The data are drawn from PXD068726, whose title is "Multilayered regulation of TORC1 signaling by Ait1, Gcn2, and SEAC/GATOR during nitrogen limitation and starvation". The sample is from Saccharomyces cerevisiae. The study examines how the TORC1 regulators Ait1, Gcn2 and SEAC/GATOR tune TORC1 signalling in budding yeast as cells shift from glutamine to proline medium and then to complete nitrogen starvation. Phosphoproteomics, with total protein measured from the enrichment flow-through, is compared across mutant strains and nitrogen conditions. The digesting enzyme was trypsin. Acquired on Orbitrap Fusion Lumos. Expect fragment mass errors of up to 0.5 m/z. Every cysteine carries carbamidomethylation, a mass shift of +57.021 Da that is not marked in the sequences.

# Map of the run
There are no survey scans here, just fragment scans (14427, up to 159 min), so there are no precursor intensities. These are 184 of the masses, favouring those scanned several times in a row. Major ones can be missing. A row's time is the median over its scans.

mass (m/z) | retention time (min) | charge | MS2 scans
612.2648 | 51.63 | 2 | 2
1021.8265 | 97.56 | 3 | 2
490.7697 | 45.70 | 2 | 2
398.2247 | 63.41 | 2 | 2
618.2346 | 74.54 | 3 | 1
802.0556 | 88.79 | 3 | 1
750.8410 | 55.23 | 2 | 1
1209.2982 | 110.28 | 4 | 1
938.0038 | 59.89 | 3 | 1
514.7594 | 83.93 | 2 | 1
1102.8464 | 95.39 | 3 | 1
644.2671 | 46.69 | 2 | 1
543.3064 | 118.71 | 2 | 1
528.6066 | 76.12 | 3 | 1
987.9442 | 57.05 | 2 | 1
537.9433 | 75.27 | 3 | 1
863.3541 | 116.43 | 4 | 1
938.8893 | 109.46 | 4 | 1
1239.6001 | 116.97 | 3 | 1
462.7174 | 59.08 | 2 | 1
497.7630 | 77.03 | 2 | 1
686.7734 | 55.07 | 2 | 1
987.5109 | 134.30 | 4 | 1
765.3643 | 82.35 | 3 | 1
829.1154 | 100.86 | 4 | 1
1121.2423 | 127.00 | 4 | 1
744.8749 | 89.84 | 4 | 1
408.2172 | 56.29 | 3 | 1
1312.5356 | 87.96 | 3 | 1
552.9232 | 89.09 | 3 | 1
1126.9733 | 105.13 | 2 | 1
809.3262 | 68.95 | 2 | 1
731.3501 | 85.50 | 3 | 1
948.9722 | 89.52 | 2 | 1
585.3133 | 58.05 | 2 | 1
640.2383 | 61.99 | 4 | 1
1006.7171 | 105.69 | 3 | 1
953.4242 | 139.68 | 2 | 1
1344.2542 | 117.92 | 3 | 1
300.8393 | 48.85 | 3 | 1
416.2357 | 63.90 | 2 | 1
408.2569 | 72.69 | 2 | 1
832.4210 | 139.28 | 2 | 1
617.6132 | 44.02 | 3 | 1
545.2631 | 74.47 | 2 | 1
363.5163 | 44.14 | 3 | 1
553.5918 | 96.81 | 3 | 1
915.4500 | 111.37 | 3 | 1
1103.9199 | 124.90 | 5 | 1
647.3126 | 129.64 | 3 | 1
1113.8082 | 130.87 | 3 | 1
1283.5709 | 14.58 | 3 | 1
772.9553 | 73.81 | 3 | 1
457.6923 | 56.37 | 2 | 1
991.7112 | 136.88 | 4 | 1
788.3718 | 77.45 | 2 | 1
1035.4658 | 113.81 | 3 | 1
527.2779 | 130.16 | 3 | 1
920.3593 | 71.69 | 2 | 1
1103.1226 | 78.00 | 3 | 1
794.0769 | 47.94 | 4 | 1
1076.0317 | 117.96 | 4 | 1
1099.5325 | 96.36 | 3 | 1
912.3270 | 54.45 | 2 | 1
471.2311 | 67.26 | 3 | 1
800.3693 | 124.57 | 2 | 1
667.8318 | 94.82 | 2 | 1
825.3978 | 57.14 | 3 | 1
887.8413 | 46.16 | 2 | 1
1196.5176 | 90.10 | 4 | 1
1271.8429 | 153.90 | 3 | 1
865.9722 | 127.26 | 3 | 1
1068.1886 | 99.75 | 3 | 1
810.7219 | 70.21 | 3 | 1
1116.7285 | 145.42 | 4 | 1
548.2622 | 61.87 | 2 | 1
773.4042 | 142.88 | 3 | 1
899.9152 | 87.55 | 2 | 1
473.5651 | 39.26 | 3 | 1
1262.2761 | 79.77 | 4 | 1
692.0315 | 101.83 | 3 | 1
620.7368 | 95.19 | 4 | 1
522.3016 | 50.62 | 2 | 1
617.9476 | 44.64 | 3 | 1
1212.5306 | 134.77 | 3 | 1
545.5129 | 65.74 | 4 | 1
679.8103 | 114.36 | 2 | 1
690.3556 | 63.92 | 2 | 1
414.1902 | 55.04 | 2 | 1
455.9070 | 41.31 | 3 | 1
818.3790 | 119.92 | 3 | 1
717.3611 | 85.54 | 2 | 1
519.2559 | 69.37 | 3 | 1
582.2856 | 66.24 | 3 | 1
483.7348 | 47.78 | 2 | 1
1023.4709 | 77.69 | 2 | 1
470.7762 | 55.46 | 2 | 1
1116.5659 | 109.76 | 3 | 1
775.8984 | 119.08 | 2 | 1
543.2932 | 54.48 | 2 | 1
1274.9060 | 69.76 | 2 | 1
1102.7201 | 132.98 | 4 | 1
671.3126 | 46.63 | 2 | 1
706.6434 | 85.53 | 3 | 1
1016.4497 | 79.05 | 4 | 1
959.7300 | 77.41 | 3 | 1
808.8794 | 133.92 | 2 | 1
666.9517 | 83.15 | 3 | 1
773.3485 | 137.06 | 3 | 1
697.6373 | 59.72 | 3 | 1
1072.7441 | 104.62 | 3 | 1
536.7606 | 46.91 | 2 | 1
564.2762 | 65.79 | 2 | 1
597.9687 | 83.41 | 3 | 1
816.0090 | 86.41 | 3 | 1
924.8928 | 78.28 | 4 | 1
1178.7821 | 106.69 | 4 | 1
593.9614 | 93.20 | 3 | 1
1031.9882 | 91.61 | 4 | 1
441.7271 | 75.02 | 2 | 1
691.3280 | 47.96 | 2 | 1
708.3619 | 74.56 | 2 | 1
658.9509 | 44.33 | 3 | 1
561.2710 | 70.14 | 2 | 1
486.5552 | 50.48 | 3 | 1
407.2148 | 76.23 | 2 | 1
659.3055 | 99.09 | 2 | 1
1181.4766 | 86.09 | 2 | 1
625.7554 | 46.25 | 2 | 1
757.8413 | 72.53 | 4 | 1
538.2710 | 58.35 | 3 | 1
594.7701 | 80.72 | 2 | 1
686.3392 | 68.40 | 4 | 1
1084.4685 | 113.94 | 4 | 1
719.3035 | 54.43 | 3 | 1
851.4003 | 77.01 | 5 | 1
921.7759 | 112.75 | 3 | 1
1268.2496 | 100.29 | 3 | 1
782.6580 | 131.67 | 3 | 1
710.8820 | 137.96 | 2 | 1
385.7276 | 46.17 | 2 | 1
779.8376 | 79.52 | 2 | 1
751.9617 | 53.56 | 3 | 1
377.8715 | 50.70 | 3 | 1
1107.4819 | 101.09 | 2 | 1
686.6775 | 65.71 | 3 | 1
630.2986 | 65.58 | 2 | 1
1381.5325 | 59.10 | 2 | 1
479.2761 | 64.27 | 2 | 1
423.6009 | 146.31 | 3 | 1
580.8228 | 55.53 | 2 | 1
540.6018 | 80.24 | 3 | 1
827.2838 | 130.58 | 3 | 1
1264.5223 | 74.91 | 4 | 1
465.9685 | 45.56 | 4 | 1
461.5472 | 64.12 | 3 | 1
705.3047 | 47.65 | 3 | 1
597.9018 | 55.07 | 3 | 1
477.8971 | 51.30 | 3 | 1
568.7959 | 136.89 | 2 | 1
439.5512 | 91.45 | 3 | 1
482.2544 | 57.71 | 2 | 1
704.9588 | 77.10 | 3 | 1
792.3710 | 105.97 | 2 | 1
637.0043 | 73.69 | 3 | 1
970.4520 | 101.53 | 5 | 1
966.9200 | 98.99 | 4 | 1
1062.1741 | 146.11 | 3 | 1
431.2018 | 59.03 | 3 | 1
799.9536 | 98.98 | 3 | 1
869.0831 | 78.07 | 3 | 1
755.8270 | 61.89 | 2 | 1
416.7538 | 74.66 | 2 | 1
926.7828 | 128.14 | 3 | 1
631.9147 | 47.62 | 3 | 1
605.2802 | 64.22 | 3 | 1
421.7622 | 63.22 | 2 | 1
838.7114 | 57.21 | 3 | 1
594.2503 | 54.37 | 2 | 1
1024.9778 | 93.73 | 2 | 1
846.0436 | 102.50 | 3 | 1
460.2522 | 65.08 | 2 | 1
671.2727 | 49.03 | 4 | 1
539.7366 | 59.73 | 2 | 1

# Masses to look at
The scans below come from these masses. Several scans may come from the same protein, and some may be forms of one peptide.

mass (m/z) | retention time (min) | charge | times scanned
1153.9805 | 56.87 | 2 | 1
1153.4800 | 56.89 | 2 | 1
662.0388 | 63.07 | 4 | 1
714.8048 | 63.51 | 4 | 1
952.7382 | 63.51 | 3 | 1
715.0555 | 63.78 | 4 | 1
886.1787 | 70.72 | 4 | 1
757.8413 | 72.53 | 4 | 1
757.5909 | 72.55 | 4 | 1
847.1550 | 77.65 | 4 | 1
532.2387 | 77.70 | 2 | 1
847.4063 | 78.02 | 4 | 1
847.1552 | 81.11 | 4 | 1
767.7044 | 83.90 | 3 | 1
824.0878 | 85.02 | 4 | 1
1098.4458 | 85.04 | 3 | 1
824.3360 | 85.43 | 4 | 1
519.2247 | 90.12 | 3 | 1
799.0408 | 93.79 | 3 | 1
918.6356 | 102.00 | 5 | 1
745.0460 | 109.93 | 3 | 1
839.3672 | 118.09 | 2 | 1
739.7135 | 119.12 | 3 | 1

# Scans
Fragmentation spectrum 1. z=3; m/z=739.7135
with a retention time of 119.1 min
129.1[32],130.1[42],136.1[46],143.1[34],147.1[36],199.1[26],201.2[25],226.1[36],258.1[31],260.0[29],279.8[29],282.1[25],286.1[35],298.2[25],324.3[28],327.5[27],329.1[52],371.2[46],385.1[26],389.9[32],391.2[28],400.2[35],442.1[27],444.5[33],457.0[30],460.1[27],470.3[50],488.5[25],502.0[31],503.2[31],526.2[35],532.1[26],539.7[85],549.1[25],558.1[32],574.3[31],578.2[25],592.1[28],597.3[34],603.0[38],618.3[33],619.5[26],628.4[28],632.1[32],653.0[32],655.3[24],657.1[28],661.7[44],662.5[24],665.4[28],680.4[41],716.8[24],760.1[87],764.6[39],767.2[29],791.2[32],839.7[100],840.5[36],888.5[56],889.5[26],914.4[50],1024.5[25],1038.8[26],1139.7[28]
Identified fragments:
ion	m/z
y1	147.1
y4	470.3
y15^2	888.5
b2	143.1
b4	329.1
b5	442.1
y1-H2O	129.1
b7-H2O	618.3
y14^2 or y15-H3PO4^2	839.7
y19-H3PO4^2 or y9-H3PO4	1024.5
Interpretation: AAADLPPSMIQMEPKS[+79.9663]PILK
Estimated confidence: firm
Source protein: Serine/threonine-protein phosphatase PP-Z1 (PPZ1, P26570)

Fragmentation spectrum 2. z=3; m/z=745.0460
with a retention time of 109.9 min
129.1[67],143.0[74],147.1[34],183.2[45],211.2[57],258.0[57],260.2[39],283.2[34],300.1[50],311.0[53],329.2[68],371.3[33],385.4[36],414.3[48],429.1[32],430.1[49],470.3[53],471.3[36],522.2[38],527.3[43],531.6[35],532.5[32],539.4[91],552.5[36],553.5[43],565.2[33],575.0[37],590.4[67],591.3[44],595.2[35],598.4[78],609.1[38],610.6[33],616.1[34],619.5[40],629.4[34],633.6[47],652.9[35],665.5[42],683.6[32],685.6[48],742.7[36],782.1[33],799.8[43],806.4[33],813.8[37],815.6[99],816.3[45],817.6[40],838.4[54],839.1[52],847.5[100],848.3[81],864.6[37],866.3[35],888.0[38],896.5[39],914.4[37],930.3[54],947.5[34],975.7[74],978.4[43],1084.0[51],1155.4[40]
Relative to scan 1, this peptide measures about 16.00 Da heavier. Shared peaks include scan 1's b2, b4, y1 and y4. Shifted by that mass, divided by the ion's charge: that scan's y15^2 to 896.5.
Identified fragments:
ion	m/z
y1	147.1
y2	260.2
y4	470.3
y13^2	799.8
y15^2	896.5
b2	143.0
b4	329.2
y5-H3PO4 or b6	539.4
Interpretation: AAADLPPSM[+15.9949]IQMEPKS[+79.9663]PILK
Estimated confidence: tentative
Competing matches: AAADLPPS[+79.9663]MIQM[+15.9949]EPKSPILK - speculative; AAADLPPS[+79.9663]M[+15.9949]IQMEPKSPILK - speculative
Source protein: Serine/threonine-protein phosphatase PP-Z1 (PPZ1, P26570)

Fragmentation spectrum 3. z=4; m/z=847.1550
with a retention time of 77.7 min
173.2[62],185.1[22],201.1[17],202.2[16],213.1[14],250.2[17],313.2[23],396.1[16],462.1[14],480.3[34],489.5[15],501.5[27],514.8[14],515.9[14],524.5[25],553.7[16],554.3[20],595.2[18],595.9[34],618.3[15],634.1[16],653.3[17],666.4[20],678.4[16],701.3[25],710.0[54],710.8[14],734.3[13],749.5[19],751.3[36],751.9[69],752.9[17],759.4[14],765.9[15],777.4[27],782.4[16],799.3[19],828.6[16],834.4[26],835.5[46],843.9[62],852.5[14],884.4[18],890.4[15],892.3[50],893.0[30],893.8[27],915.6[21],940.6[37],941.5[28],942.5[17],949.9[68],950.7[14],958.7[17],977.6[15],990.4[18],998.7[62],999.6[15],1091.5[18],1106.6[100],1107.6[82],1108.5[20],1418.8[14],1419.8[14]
Identified fragments:
ion	m/z
y4	554.3
y5	653.3
y6	782.4
y9	1106.6
y12	1418.8
y12^2	710.0
y15^2	892.3
y16^2	949.9
y17^2	998.7
b2	201.1
y13-H3PO4^2	751.3
b22-H3PO4^2	1091.5
a2	173.2
y14^2 or y15-H3PO4^2	843.9
y9 iso1	1107.6
y12 iso1	1419.8
Interpretation: SLPSSSTTNTNSNVPDPST[+79.9663]PSKPNLEVNHQR
Estimated confidence: fair
Source protein: Serine/threonine-protein phosphatase PP-Z1 (PPZ1, P26570), if the peptide is right

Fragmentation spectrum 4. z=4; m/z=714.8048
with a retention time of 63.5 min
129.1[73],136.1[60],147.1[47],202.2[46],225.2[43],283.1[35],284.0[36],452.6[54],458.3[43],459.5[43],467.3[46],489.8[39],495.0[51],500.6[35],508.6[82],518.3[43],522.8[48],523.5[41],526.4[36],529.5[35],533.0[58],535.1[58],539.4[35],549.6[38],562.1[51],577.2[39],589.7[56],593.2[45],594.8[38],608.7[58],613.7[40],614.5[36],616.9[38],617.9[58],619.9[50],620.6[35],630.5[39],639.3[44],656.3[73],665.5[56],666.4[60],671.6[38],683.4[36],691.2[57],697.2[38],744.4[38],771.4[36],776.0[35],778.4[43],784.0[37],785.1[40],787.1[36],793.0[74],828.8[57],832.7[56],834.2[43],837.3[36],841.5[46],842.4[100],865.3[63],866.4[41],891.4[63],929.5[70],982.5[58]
Identified fragments:
ion	m/z
y1	147.1
y7	691.2
y8	778.4
y9	865.3
b10^2	608.7
b13^2	785.1
b15^2	891.4
imm Y	136.1
y9 iso1	866.4
Interpretation: HSDS[+79.9663]YSDNETNHTNVPISSTGGTNNK
Estimated confidence: speculative
Competing matches: HSDSY[+79.9663]SDNETNHTNVPISSTGGTNNK - speculative; HSDSYS[+79.9663]DNETNHTNVPISSTGGTNNK - speculative; HS[+79.9663]DSYSDNETNHTNVPISSTGGTNNK - speculative
Source protein: Transposon Ty1-GR3 Gag-Pol polyprotein (TY1B-GR3, Q12316) (or a close relative)

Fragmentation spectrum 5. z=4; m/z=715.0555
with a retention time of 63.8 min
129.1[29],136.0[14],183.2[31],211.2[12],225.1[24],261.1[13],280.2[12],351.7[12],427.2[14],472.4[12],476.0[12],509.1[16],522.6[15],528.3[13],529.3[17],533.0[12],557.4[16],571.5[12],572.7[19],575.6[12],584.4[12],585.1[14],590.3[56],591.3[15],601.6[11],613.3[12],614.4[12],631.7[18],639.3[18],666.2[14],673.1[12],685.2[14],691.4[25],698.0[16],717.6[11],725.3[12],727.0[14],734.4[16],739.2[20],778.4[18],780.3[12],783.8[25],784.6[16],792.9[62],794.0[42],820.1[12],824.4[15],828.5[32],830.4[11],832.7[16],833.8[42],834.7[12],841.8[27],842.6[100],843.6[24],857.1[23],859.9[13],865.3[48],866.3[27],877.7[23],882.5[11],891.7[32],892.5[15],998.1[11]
Identified fragments:
ion	m/z
y2	261.1
y6	590.3
y7	691.4
y8	778.4
y9	865.3
b2	225.1
b4	427.2
b12^2	734.4
b14^2	841.8
b15^2	891.7
y1-H2O	129.1
b6-H2O	739.2
b14-H3PO4^2	792.9
b15-H3PO4^2	842.6
b15-H2O^2	882.5
imm Y	136.0
y6 iso1	591.3
y9 iso1	866.3
Interpretation: HSDSYS[+79.9663]DNETNHTNVPISSTGGTNNK picked at isotope +1
Estimated confidence: tentative
Competing matches: HSDS[+79.9663]YSDNETNHTNVPISSTGGTNNK picked at isotope +1 - speculative
Source protein: Transposon Ty1-GR3 Gag-Pol polyprotein (TY1B-GR3, Q12316) (or a close relative)

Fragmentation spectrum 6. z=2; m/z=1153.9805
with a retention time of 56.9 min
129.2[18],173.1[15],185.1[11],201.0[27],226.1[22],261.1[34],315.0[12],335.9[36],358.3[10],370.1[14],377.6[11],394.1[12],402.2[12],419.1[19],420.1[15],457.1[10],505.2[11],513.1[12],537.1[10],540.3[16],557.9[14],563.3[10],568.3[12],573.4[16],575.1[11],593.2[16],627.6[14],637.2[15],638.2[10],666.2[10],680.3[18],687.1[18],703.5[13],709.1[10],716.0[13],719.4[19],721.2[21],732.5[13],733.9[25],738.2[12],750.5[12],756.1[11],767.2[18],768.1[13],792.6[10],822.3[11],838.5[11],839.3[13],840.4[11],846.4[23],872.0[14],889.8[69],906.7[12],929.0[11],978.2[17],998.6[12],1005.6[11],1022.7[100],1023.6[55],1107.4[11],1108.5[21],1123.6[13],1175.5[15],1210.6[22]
Identified fragments:
ion	m/z
y2	261.1
y4	419.1
y6	593.2
y7	680.3
y8	767.2
y9	838.5
y11	1022.7
y12	1123.6
y13	1210.6
b2	201.0
y3-NH3	315.0
y4-NH3	402.2
a2	173.1
a7	738.2
y11 iso1	1023.6
Interpretation: AEET[+79.9663]PASSNESTPSASSSSSANK picked at isotope +1
Estimated confidence: fair
Competing matches: AEETPAS[+79.9663]SNESTPSASSSSSANK picked at isotope +1 - speculative; AEETPASS[+79.9663]NESTPSASSSSSANK picked at isotope +1 - speculative
Source protein: Suppressor protein SRP40 (SRP40, P32583)

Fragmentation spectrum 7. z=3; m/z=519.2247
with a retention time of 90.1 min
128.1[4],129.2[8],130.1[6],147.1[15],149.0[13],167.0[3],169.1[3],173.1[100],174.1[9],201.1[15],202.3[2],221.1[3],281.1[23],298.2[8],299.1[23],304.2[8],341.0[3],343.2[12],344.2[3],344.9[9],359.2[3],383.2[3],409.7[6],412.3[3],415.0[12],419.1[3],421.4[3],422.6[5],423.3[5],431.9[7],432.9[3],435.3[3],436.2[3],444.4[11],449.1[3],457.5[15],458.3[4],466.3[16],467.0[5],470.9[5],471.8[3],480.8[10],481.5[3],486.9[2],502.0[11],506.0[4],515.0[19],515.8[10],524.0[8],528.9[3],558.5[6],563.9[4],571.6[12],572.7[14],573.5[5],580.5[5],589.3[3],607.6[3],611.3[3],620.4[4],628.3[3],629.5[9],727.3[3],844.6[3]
Identified fragments:
ion	m/z
y1	147.1
y3	343.2
y5	611.3
y8^2	480.8
y10^3	415.0
b2	201.1
b9^2	524.0
y1-H2O	129.2
y4-H3PO4	412.3
y6-H3PO4	628.3
y7-H3PO4^2	383.2
y10-H3PO4^2	572.7
y11-H3PO4^2	629.5
b6-H3PO4^2	298.2
b9-H2O^2	515.0
b10-H3PO4^2	558.5
a2	173.1
Interpretation: SLLDS[+79.9663]PHDTS[+79.9663]PVK
Estimated confidence: good
Competing matches: SLLDS[+79.9663]PHDT[+79.9663]SPVK - speculative
Source protein: Metallothionein expression activator (ACE2, P21192)

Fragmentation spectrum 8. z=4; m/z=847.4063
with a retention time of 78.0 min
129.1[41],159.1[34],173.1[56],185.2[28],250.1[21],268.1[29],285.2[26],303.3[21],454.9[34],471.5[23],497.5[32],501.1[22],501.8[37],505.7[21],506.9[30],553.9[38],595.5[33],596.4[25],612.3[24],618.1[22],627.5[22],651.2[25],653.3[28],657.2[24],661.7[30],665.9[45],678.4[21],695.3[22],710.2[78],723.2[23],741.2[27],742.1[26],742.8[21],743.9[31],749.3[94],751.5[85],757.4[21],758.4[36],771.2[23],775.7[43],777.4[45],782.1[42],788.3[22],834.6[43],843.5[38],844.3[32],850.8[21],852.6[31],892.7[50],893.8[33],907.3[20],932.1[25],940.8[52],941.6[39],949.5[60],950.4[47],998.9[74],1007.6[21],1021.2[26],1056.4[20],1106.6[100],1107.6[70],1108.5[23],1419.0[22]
Identified fragments:
ion	m/z
y5	653.3
y6	782.1
y9	1106.6
y15^2	892.7
y15^3	595.5
y17^3	665.9
b15^2	743.9
b17^2	850.8
a2	173.1
y4 or y9^2	553.9
y17-H3PO4^2 or y16^2	949.5
y17^2 or y18-H3PO4^2	998.9
y9 iso1	1107.6
Interpretation: SLPSSSTTNTNSNVPDPST[+79.9663]PSKPNLEVNHQR picked at isotope +1
Estimated confidence: good
Competing matches: SLPSSSTTNTNSNVPDPS[+79.9663]TPSKPNLEVNHQR picked at isotope +1 - speculative
Source protein: Serine/threonine-protein phosphatase PP-Z1 (PPZ1, P26570)

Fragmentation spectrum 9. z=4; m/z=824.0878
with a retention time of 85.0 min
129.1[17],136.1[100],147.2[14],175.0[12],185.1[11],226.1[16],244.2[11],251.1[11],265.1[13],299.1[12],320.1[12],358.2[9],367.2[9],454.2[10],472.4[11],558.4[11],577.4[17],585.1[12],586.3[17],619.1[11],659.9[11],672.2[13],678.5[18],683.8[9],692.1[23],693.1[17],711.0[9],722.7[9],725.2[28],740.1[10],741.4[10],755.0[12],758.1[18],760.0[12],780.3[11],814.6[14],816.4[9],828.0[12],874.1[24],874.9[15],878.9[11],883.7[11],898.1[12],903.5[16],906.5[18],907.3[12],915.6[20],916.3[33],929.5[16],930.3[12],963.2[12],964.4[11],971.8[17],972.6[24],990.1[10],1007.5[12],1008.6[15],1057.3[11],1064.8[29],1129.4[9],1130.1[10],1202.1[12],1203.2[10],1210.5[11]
Identified fragments:
ion	m/z
y1	147.2
y4	472.4
y7	814.6
y8	929.5
y14^2	816.4
y15^2	874.1
b2	175.0
y1-H2O	129.1
y3-H2O	367.2
y4-H2O	454.2
y16-H3PO4^2	915.6
y18-H3PO4^2	1007.5
b3-H2O	320.1
b16-H3PO4^2	898.1
imm Y	136.1
y8 iso1	930.3
Interpretation: SSYSSTYYENALT[+79.9663]DDDNDDKDNDISHTK
Estimated confidence: firm
Source protein: Serine/threonine-protein phosphatase PP-Z1 (PPZ1, P26570)

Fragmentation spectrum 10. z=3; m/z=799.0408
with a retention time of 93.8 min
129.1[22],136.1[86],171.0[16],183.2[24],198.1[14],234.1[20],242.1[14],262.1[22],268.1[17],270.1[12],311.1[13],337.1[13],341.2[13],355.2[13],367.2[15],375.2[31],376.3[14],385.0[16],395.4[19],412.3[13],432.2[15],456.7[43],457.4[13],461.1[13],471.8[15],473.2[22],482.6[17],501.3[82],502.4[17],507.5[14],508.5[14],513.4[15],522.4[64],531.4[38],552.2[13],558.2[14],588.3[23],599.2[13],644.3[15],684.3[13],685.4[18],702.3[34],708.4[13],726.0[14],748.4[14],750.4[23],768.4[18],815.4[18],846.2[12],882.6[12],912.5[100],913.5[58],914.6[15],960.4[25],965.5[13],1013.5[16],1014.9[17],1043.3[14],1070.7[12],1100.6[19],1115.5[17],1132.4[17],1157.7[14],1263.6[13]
Identified fragments:
ion	m/z
y2	234.1
y5	501.3
y6	588.3
y7	702.3
y8	815.4
y9	912.5
y9^2	456.7
y10	1013.5
y10^2	507.5
y11	1100.6
y12	1263.6
b7^2	395.4
b8	846.2
b9	960.4
b10^2	531.4
b11	1132.4
b2-H3PO4	198.1
b4-H3PO4	432.2
b8-H3PO4	748.4
b10-H2O	1043.3
b12-H3PO4^2	599.2
a2	268.1
a3	355.2
imm Y	136.1
y5 iso1	502.4
y9 iso1	913.5
Interpretation: KS[+79.9663]SFGSDGNTAYSTPLNSPGLSK
Estimated confidence: tentative
Competing matches: KSSFGS[+79.9663]DGNTAYSTPLNSPGLSK - speculative; KSS[+79.9663]FGSDGNTAYSTPLNSPGLSK - speculative
Source protein: Serine/threonine-protein phosphatase PP-Z1 (PPZ1, P26570)

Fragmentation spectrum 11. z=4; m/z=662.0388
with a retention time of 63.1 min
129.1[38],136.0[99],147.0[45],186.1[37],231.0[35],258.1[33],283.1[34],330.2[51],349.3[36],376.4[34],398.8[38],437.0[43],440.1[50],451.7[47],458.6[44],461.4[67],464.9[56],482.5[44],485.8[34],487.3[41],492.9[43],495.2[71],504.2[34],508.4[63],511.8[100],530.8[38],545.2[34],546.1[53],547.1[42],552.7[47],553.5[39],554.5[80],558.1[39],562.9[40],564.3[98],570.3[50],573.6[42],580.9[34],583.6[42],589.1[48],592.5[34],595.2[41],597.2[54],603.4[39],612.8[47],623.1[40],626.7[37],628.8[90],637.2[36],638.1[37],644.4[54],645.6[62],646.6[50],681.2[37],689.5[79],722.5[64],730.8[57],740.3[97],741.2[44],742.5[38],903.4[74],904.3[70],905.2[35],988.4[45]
Identified fragments:
ion	m/z
y3	349.3
b3	330.2
b7	740.3
b8	903.4
p-H3PO4^4	637.2
imm Y	136.0
b7 iso1	741.2
Interpretation: LTDHSGEYFTSNSTSS[+79.9663]LNHHSSR picked at isotope +1
Estimated confidence: tentative
Competing matches: LTDHSGEYFTSNSTS[+79.9663]SLNHHSSR picked at isotope +1 - speculative
Source protein: Serine/threonine-protein phosphatase PP-Z1 (PPZ1, P26570), if the peptide is right

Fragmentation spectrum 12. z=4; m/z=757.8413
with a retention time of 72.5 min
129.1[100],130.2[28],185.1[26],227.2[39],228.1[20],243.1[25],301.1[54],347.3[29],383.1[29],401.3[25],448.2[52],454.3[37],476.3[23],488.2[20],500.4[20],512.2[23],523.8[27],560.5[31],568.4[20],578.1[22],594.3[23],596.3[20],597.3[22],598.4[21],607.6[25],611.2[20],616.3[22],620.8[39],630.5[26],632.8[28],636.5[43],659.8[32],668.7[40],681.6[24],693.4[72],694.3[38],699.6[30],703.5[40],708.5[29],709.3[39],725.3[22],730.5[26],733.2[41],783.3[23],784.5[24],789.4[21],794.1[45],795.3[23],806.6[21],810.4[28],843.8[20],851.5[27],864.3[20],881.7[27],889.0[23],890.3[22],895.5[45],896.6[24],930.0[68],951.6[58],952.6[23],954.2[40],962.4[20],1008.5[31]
Identified fragments:
ion	m/z
y6	596.3
y7	693.4
y7^2	347.3
y9	895.5
y10	1008.5
b2	301.1
b3	448.2
b16^2	954.2
b16^3	636.5
y1-H2O	129.1
b14-H3PO4^2	783.3
p-H3PO4^4	733.2
y7 iso1	694.3
y9 iso1	896.6
Interpretation: YHFPSSSHSHS[+79.9663]NSQNELLTTPSSSSTK picked at isotope +1
Estimated confidence: speculative
Competing matches: YHFPSSSHS[+79.9663]HSNSQNELLTTPSSSSTK picked at isotope +1 - speculative; YHFPSSSHSHSNS[+79.9663]QNELLTTPSSSSTK picked at isotope +1 - speculative; YHFPS[+79.9663]SSHSHSNSQNELLTTPSSSSTK picked at isotope +1 - speculative
Source protein: Serine/threonine-protein phosphatase PP-Z1 (PPZ1, P26570), if the peptide is right

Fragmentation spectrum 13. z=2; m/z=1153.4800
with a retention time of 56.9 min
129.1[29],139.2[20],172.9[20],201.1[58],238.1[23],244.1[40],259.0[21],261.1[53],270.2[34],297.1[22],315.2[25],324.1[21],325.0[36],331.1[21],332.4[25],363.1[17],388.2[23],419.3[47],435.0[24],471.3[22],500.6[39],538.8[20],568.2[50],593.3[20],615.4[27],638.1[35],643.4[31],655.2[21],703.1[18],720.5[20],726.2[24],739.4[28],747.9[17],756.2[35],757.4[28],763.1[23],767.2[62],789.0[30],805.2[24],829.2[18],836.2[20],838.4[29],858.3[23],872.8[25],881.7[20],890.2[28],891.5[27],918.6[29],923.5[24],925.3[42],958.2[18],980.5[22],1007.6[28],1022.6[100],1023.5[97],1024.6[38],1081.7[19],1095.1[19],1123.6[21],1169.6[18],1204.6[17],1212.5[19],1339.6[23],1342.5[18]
Identified fragments:
ion	m/z
y2	261.1
y3	332.4
y4	419.3
y6	593.3
y8	767.2
y9	838.4
y10	925.3
y11	1022.6
y12	1123.6
y14	1339.6
b2	201.1
y1-H2O	129.1
y3-NH3	315.2
a2	172.9
Interpretation: AEET[+79.9663]PASSNESTPSASSSSSANK
Estimated confidence: tentative
Competing matches: AEETPAS[+79.9663]SNESTPSASSSSSANK - speculative; AEETPASS[+79.9663]NESTPSASSSSSANK - speculative
Source protein: Suppressor protein SRP40 (SRP40, P32583)

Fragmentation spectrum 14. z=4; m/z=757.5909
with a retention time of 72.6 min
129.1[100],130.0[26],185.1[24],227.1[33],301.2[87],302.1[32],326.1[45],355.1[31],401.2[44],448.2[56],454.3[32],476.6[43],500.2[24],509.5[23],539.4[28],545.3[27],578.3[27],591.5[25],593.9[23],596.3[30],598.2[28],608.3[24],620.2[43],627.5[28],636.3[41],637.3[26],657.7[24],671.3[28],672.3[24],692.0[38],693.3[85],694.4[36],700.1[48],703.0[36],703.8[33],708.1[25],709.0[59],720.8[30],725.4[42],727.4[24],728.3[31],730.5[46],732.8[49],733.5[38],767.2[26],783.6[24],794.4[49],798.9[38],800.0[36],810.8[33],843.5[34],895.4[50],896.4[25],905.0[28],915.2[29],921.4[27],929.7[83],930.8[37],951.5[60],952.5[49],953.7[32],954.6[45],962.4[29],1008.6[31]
Identified fragments:
ion	m/z
y6	596.3
y7	693.3
y8	794.4
y9	895.4
y10	1008.6
b2	301.2
b3	448.2
b4	545.3
y1-H2O	129.1
y6-H2O	578.3
b14-H3PO4^2	783.6
b16-H3PO4^2	905.0
p-H3PO4^4	732.8
y7 iso1	694.4
y9 iso1	896.4
Interpretation: YHFPS[+79.9663]SSHSHSNSQNELLTTPSSSSTK
Estimated confidence: speculative
Competing matches: YHFPSSSHSHSNS[+79.9663]QNELLTTPSSSSTK - speculative; YHFPSSS[+79.9663]HSHSNSQNELLTTPSSSSTK - speculative; YHFPSS[+79.9663]SHSHSNSQNELLTTPSSSSTK - speculative
Source protein: Serine/threonine-protein phosphatase PP-Z1 (PPZ1, P26570), if the peptide is right

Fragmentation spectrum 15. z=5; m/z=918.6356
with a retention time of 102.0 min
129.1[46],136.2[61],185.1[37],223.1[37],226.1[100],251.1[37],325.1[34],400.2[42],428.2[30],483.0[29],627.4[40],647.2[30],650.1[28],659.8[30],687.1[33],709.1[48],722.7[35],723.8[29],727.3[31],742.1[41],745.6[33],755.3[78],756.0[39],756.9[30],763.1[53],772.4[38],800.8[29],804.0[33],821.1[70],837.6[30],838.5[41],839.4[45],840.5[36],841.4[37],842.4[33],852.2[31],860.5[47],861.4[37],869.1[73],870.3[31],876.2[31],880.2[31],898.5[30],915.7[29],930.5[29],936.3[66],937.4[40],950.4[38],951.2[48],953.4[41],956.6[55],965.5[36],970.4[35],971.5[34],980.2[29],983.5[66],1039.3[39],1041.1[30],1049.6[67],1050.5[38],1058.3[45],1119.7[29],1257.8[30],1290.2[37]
Identified fragments: -
Interpretation: unassigned

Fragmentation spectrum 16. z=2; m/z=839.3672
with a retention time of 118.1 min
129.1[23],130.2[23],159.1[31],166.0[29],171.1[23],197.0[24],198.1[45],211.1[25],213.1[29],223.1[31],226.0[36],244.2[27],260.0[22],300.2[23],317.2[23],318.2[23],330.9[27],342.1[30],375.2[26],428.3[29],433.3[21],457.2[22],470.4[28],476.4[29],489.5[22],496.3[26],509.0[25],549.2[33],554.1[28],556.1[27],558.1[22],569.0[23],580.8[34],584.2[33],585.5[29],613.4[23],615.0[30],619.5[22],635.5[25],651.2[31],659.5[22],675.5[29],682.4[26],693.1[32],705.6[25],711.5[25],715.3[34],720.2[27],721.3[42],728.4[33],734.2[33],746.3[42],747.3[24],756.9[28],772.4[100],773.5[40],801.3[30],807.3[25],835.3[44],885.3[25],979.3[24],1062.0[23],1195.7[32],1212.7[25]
Identified fragments: -
Interpretation: no peptide assigned

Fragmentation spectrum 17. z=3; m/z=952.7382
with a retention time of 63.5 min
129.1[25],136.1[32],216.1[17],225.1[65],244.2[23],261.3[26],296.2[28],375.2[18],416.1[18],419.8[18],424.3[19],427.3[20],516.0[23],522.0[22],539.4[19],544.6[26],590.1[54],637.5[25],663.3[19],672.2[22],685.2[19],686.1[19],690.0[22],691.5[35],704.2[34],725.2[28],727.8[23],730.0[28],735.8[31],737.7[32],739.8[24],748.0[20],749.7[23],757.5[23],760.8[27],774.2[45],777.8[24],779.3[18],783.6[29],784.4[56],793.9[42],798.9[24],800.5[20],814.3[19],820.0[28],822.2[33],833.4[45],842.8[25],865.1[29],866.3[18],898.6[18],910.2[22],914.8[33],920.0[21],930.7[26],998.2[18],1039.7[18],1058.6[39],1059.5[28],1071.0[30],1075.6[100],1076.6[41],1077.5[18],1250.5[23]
Identified fragments:
ion	m/z
y2	261.3
y3	375.2
y7	691.5
y9	865.1
y11	1075.6
b2	225.1
b4	427.3
b13^2	784.4
b18^2	1039.7
y1-H2O	129.1
b7-H3PO4	774.2
b12-H3PO4^2	685.2
b13-H3PO4^2	735.8
y6 or b5	590.1
imm Y	136.1
y9 iso1	866.3
y11 iso1	1076.6
Interpretation: HSDSYS[+79.9663]DNETNHTNVPISSTGGTNNK
Estimated confidence: tentative
Competing matches: HSDS[+79.9663]YSDNETNHTNVPISSTGGTNNK - speculative; HSDSYSDNETNHT[+79.9663]NVPISSTGGTNNK - speculative; HSDSYSDNET[+79.9663]NHTNVPISSTGGTNNK - speculative
Source protein: Transposon Ty1-GR3 Gag-Pol polyprotein (TY1B-GR3, Q12316) (or a close relative)

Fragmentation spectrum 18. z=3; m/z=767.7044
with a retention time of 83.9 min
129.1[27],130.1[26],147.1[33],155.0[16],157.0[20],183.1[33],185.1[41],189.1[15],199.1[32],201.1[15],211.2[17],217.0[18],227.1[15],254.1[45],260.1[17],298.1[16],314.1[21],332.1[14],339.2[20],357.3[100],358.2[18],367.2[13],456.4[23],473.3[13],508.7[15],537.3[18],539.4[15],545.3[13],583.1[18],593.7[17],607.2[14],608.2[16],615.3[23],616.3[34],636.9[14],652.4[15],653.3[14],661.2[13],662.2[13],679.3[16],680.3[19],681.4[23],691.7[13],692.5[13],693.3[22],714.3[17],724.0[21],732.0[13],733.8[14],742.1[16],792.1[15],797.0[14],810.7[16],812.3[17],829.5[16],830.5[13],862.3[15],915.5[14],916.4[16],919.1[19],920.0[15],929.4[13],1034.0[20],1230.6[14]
Identified fragments:
ion	m/z
y1	147.1
y2	260.1
y3	357.3
y4	456.4
y6	692.5
y7	829.5
y11	1230.6
y13^2	724.0
y17^2	919.1
b2	185.1
b12^2	636.9
y1-H2O	129.1
b3-H3PO4	254.1
b4-H3PO4	367.2
a2	157.0
y11^2 or b17^3	616.3
b13^2 or y12^2	680.3
b6 or b19^3	681.4
y3 iso1	358.2
Interpretation: SPS[+79.9663]IDTSSSESNSLHHVVPIK
Estimated confidence: fair
Competing matches: S[+79.9663]PSIDTSSSESNSLHHVVPIK - speculative; SPSIDT[+79.9663]SSSESNSLHHVVPIK - speculative; SPSIDTS[+79.9663]SSESNSLHHVVPIK - speculative
Source protein: Transposon Ty1-GR3 Gag-Pol polyprotein (TY1B-GR3, Q12316) (or a close relative)

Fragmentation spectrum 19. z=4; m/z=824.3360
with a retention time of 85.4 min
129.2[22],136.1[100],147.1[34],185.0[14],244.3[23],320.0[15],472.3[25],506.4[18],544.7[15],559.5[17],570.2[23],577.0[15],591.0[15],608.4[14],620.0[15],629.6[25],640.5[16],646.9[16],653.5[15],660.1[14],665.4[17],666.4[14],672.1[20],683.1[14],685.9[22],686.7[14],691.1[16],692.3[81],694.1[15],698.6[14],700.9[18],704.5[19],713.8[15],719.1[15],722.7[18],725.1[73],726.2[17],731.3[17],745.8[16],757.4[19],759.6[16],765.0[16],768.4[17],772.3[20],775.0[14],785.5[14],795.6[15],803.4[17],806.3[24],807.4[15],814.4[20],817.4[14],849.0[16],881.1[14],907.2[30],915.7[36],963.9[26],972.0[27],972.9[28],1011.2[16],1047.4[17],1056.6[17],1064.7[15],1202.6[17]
Identified fragments:
ion	m/z
y1	147.1
y5	665.4
y18^2	1056.6
b16^2	907.2
b17^2	963.9
y12-H3PO4^2	692.3
y16-H3PO4^2	915.7
y17-H3PO4^2	972.0
y19-H3PO4^2	1064.7
b3-H2O	320.0
imm Y	136.1
Interpretation: SSYSSTYYENALTDDDNDDKDNDIS[+79.9663]HTK picked at isotope +1
Estimated confidence: speculative
Competing matches: SSYSSTYYENALT[+79.9663]DDDNDDKDNDISHTK picked at isotope +1 - speculative; SSYSSTYYENALTDDDNDDKDNDISHT[+79.9663]K picked at isotope +1 - speculative
Source protein: Serine/threonine-protein phosphatase PP-Z1 (PPZ1, P26570), if the peptide is right

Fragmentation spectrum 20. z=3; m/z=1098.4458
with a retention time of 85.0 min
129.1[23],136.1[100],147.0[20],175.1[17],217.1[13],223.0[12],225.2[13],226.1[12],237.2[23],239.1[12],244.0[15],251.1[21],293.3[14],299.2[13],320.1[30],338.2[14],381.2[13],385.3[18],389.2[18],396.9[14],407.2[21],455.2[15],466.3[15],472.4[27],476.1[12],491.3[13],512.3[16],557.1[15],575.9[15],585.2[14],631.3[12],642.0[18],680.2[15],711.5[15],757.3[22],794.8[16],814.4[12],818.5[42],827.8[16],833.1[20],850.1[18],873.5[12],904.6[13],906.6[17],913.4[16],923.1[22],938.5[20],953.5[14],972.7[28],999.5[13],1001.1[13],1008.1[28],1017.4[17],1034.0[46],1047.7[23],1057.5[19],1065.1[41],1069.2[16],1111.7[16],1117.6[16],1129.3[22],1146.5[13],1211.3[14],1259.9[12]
Identified fragments:
ion	m/z
y3	385.3
y4	472.4
y5^2	293.3
y7	814.4
y9	1057.5
y21^2	1259.9
b2	175.1
b3	338.2
b5	512.3
y1-H2O	129.1
y4-NH3	455.2
b3-H2O	320.1
b4-H2O	407.2
y1 or a2	147.0
y5 or a6	585.2
imm Y	136.1
Interpretation: SSYSSTYYENALT[+79.9663]DDDNDDKDNDISHTK
Estimated confidence: speculative
Competing matches: SSYSST[+79.9663]YYENALTDDDNDDKDNDISHTK - speculative; SSYSSTYY[+79.9663]ENALTDDDNDDKDNDISHTK - speculative; SSYSS[+79.9663]TYYENALTDDDNDDKDNDISHTK - speculative
Source protein: Serine/threonine-protein phosphatase PP-Z1 (PPZ1, P26570), if the peptide is right

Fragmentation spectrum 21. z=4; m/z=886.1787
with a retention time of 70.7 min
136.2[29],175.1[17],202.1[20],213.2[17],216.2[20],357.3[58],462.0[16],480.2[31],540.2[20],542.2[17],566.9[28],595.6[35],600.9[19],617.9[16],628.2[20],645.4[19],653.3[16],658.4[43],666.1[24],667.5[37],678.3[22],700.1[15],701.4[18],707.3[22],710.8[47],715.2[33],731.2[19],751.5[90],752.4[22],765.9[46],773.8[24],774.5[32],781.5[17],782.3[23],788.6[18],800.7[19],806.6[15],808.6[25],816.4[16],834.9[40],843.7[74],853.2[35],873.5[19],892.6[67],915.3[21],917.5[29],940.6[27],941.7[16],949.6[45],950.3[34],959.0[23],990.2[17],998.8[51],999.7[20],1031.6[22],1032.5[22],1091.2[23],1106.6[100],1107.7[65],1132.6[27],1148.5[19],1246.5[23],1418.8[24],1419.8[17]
Identified fragments:
ion	m/z
y1	175.1
y5	653.3
y9	1106.6
y10^2	617.9
y12	1418.8
y13^2	800.7
y15^2	892.6
y16^2	950.3
y17^2	998.8
y17^3	666.1
y20^2	1148.5
b3	357.3
b8	816.4
b9	917.5
b10	1031.6
b11	1132.6
b11^2	566.9
b12	1246.5
b13^2	667.5
y13-H3PO4^2	751.5
a2	216.2
y9 iso1	1107.7
y12 iso1	1419.8
Interpretation: RSLPSSSTTNTNSNVPDPST[+79.9663]PSKPNLEVNHQR
Estimated confidence: fair
Competing matches: RSLPSSSTTNTNSNVPDPSTPS[+79.9663]KPNLEVNHQR - speculative; RSLPSSSTTNTNSNVPDPS[+79.9663]TPSKPNLEVNHQR - speculative
Source protein: Serine/threonine-protein phosphatase PP-Z1 (PPZ1, P26570)

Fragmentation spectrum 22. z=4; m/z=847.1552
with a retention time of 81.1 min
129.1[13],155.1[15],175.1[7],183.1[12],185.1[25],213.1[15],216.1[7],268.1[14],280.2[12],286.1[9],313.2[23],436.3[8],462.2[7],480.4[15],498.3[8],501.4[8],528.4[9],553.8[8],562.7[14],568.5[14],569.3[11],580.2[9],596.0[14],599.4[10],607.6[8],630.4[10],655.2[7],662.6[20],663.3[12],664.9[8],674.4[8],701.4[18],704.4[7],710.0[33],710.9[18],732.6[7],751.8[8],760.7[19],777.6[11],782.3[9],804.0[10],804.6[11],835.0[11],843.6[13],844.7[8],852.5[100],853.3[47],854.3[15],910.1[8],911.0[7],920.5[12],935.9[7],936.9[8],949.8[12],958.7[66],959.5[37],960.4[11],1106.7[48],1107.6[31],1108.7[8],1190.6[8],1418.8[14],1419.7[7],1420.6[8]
Identified fragments:
ion	m/z
y1	175.1
y6	782.3
y9	1106.7
y9^2	553.8
y12	1418.8
y12^2	710.0
y13^2	760.7
y14^2	804.0
y15^2	852.5
y16^2	910.1
y17^2	958.7
y21^3	777.6
y2-NH3	286.1
b2-H3PO4	183.1
b3-H3PO4	280.2
b19-H3PO4^2	935.9
y9 iso1	1107.6
y12 iso1	1419.7
Interpretation: S[+79.9663]LPSSSTTNTNSNVPDPSTPSKPNLEVNHQR
Estimated confidence: speculative
Competing matches: SLPSSS[+79.9663]TTNTNSNVPDPSTPSKPNLEVNHQR - speculative; SLPS[+79.9663]SSTTNTNSNVPDPSTPSKPNLEVNHQR - speculative; SLPSS[+79.9663]STTNTNSNVPDPSTPSKPNLEVNHQR - speculative
Source protein: Serine/threonine-protein phosphatase PP-Z1 (PPZ1, P26570), if the peptide is right

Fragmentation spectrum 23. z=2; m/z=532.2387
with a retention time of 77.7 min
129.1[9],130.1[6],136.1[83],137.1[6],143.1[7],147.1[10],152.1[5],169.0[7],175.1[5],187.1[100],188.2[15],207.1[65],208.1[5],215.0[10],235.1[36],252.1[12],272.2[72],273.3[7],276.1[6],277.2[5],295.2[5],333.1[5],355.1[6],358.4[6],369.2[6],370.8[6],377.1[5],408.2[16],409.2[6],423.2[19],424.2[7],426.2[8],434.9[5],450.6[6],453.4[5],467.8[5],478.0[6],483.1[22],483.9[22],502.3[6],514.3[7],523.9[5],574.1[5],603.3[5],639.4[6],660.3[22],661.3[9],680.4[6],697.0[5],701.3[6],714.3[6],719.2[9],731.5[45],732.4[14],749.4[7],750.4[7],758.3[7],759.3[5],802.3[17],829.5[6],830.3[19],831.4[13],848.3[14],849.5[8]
Identified fragments:
ion	m/z
y1	175.1
y2	272.2
y3	453.4
y5	701.3
y6	758.3
y7	829.5
b2	235.1
y4-H3PO4	502.3
y5-H3PO4	603.3
y6-H3PO4	660.3
y7-H3PO4	731.5
y8-H3PO4	802.3
a2	207.1
y6-H3PO4 iso1	661.3
y7-H3PO4 iso1	732.4
Interpretation: YAAGTFT[+79.9663]PR
Estimated confidence: firm
Source protein: Metallothionein expression activator (ACE2, P21192)

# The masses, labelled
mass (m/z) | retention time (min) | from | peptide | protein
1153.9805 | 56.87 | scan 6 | AEET[+79.9663]PASSNESTPSASSSSSANK picked at isotope +1 (site uncertain) | SRP40
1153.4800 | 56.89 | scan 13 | AEET[+79.9663]PASSNESTPSASSSSSANK (site uncertain) | SRP40
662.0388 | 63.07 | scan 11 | LTDHSGEYFTSNSTSS[+79.9663]LNHHSSR picked at isotope +1 (only a guess) | PPZ1, if the peptide is right
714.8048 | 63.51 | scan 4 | HSDS[+79.9663]YSDNETNHTNVPISSTGGTNNK (site uncertain) | TY1B-GR3 (or a close relative)
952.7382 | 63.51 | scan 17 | HSDSYS[+79.9663]DNETNHTNVPISSTGGTNNK (site uncertain) | TY1B-GR3 (or a close relative)
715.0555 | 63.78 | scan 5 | HSDSYS[+79.9663]DNETNHTNVPISSTGGTNNK picked at isotope +1 (site uncertain) | TY1B-GR3 (or a close relative)
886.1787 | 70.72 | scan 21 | RSLPSSSTTNTNSNVPDPST[+79.9663]PSKPNLEVNHQR (site uncertain) | PPZ1
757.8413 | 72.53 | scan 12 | YHFPSSSHSHS[+79.9663]NSQNELLTTPSSSSTK picked at isotope +1 (only a guess) | PPZ1, if the peptide is right
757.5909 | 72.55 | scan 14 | YHFPS[+79.9663]SSHSHSNSQNELLTTPSSSSTK (only a guess) | PPZ1, if the peptide is right
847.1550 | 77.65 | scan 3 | SLPSSSTTNTNSNVPDPST[+79.9663]PSKPNLEVNHQR (uncertain) | PPZ1, if the peptide is right
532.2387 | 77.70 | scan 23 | YAAGTFT[+79.9663]PR | ACE2
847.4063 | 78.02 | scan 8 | SLPSSSTTNTNSNVPDPST[+79.9663]PSKPNLEVNHQR picked at isotope +1 (site uncertain) | PPZ1
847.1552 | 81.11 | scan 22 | S[+79.9663]LPSSSTTNTNSNVPDPSTPSKPNLEVNHQR (only a guess) | PPZ1, if the peptide is right
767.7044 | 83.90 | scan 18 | SPS[+79.9663]IDTSSSESNSLHHVVPIK (site uncertain) | TY1B-GR3 (or a close relative)
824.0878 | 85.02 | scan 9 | SSYSSTYYENALT[+79.9663]DDDNDDKDNDISHTK | PPZ1
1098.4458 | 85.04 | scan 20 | SSYSSTYYENALT[+79.9663]DDDNDDKDNDISHTK (only a guess) | PPZ1, if the peptide is right
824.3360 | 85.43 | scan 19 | SSYSSTYYENALTDDDNDDKDNDIS[+79.9663]HTK picked at isotope +1 (only a guess) | PPZ1, if the peptide is right
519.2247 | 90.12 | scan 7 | SLLDS[+79.9663]PHDTS[+79.9663]PVK (site uncertain) | ACE2
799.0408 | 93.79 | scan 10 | KS[+79.9663]SFGSDGNTAYSTPLNSPGLSK (site uncertain) | PPZ1
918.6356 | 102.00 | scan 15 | unknown | -
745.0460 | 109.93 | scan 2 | AAADLPPSM[+15.9949]IQMEPKS[+79.9663]PILK (site uncertain) | PPZ1
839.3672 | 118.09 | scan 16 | unknown | -
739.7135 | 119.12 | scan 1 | AAADLPPSMIQMEPKS[+79.9663]PILK | PPZ1

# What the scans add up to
- Scans 1, 2, 8, 9, 10 and 21: 5 peptides of Serine/threonine-protein phosphatase PP-Z1 (PPZ1, P26570). These scans cover residues 48-79, 127-146, 159-186 and 248-270 of its 692 residues. Scans 3, 11, 12, 14, 19, 20 and 22 may belong here too.
- Scans 4, 5, 17 and 18: 2 peptides of Transposon Ty1-GR3 Gag-Pol polyprotein (TY1B-GR3, Q12316). These scans cover residues 1050-1075 and 1093-1113 of its 1755 residues. Each could also come from a close relative.
- Scans 7 and 23: 2 peptides of Metallothionein expression activator (ACE2, P21192). These scans cover residues 416-424 and 705-717 of its 770 residues.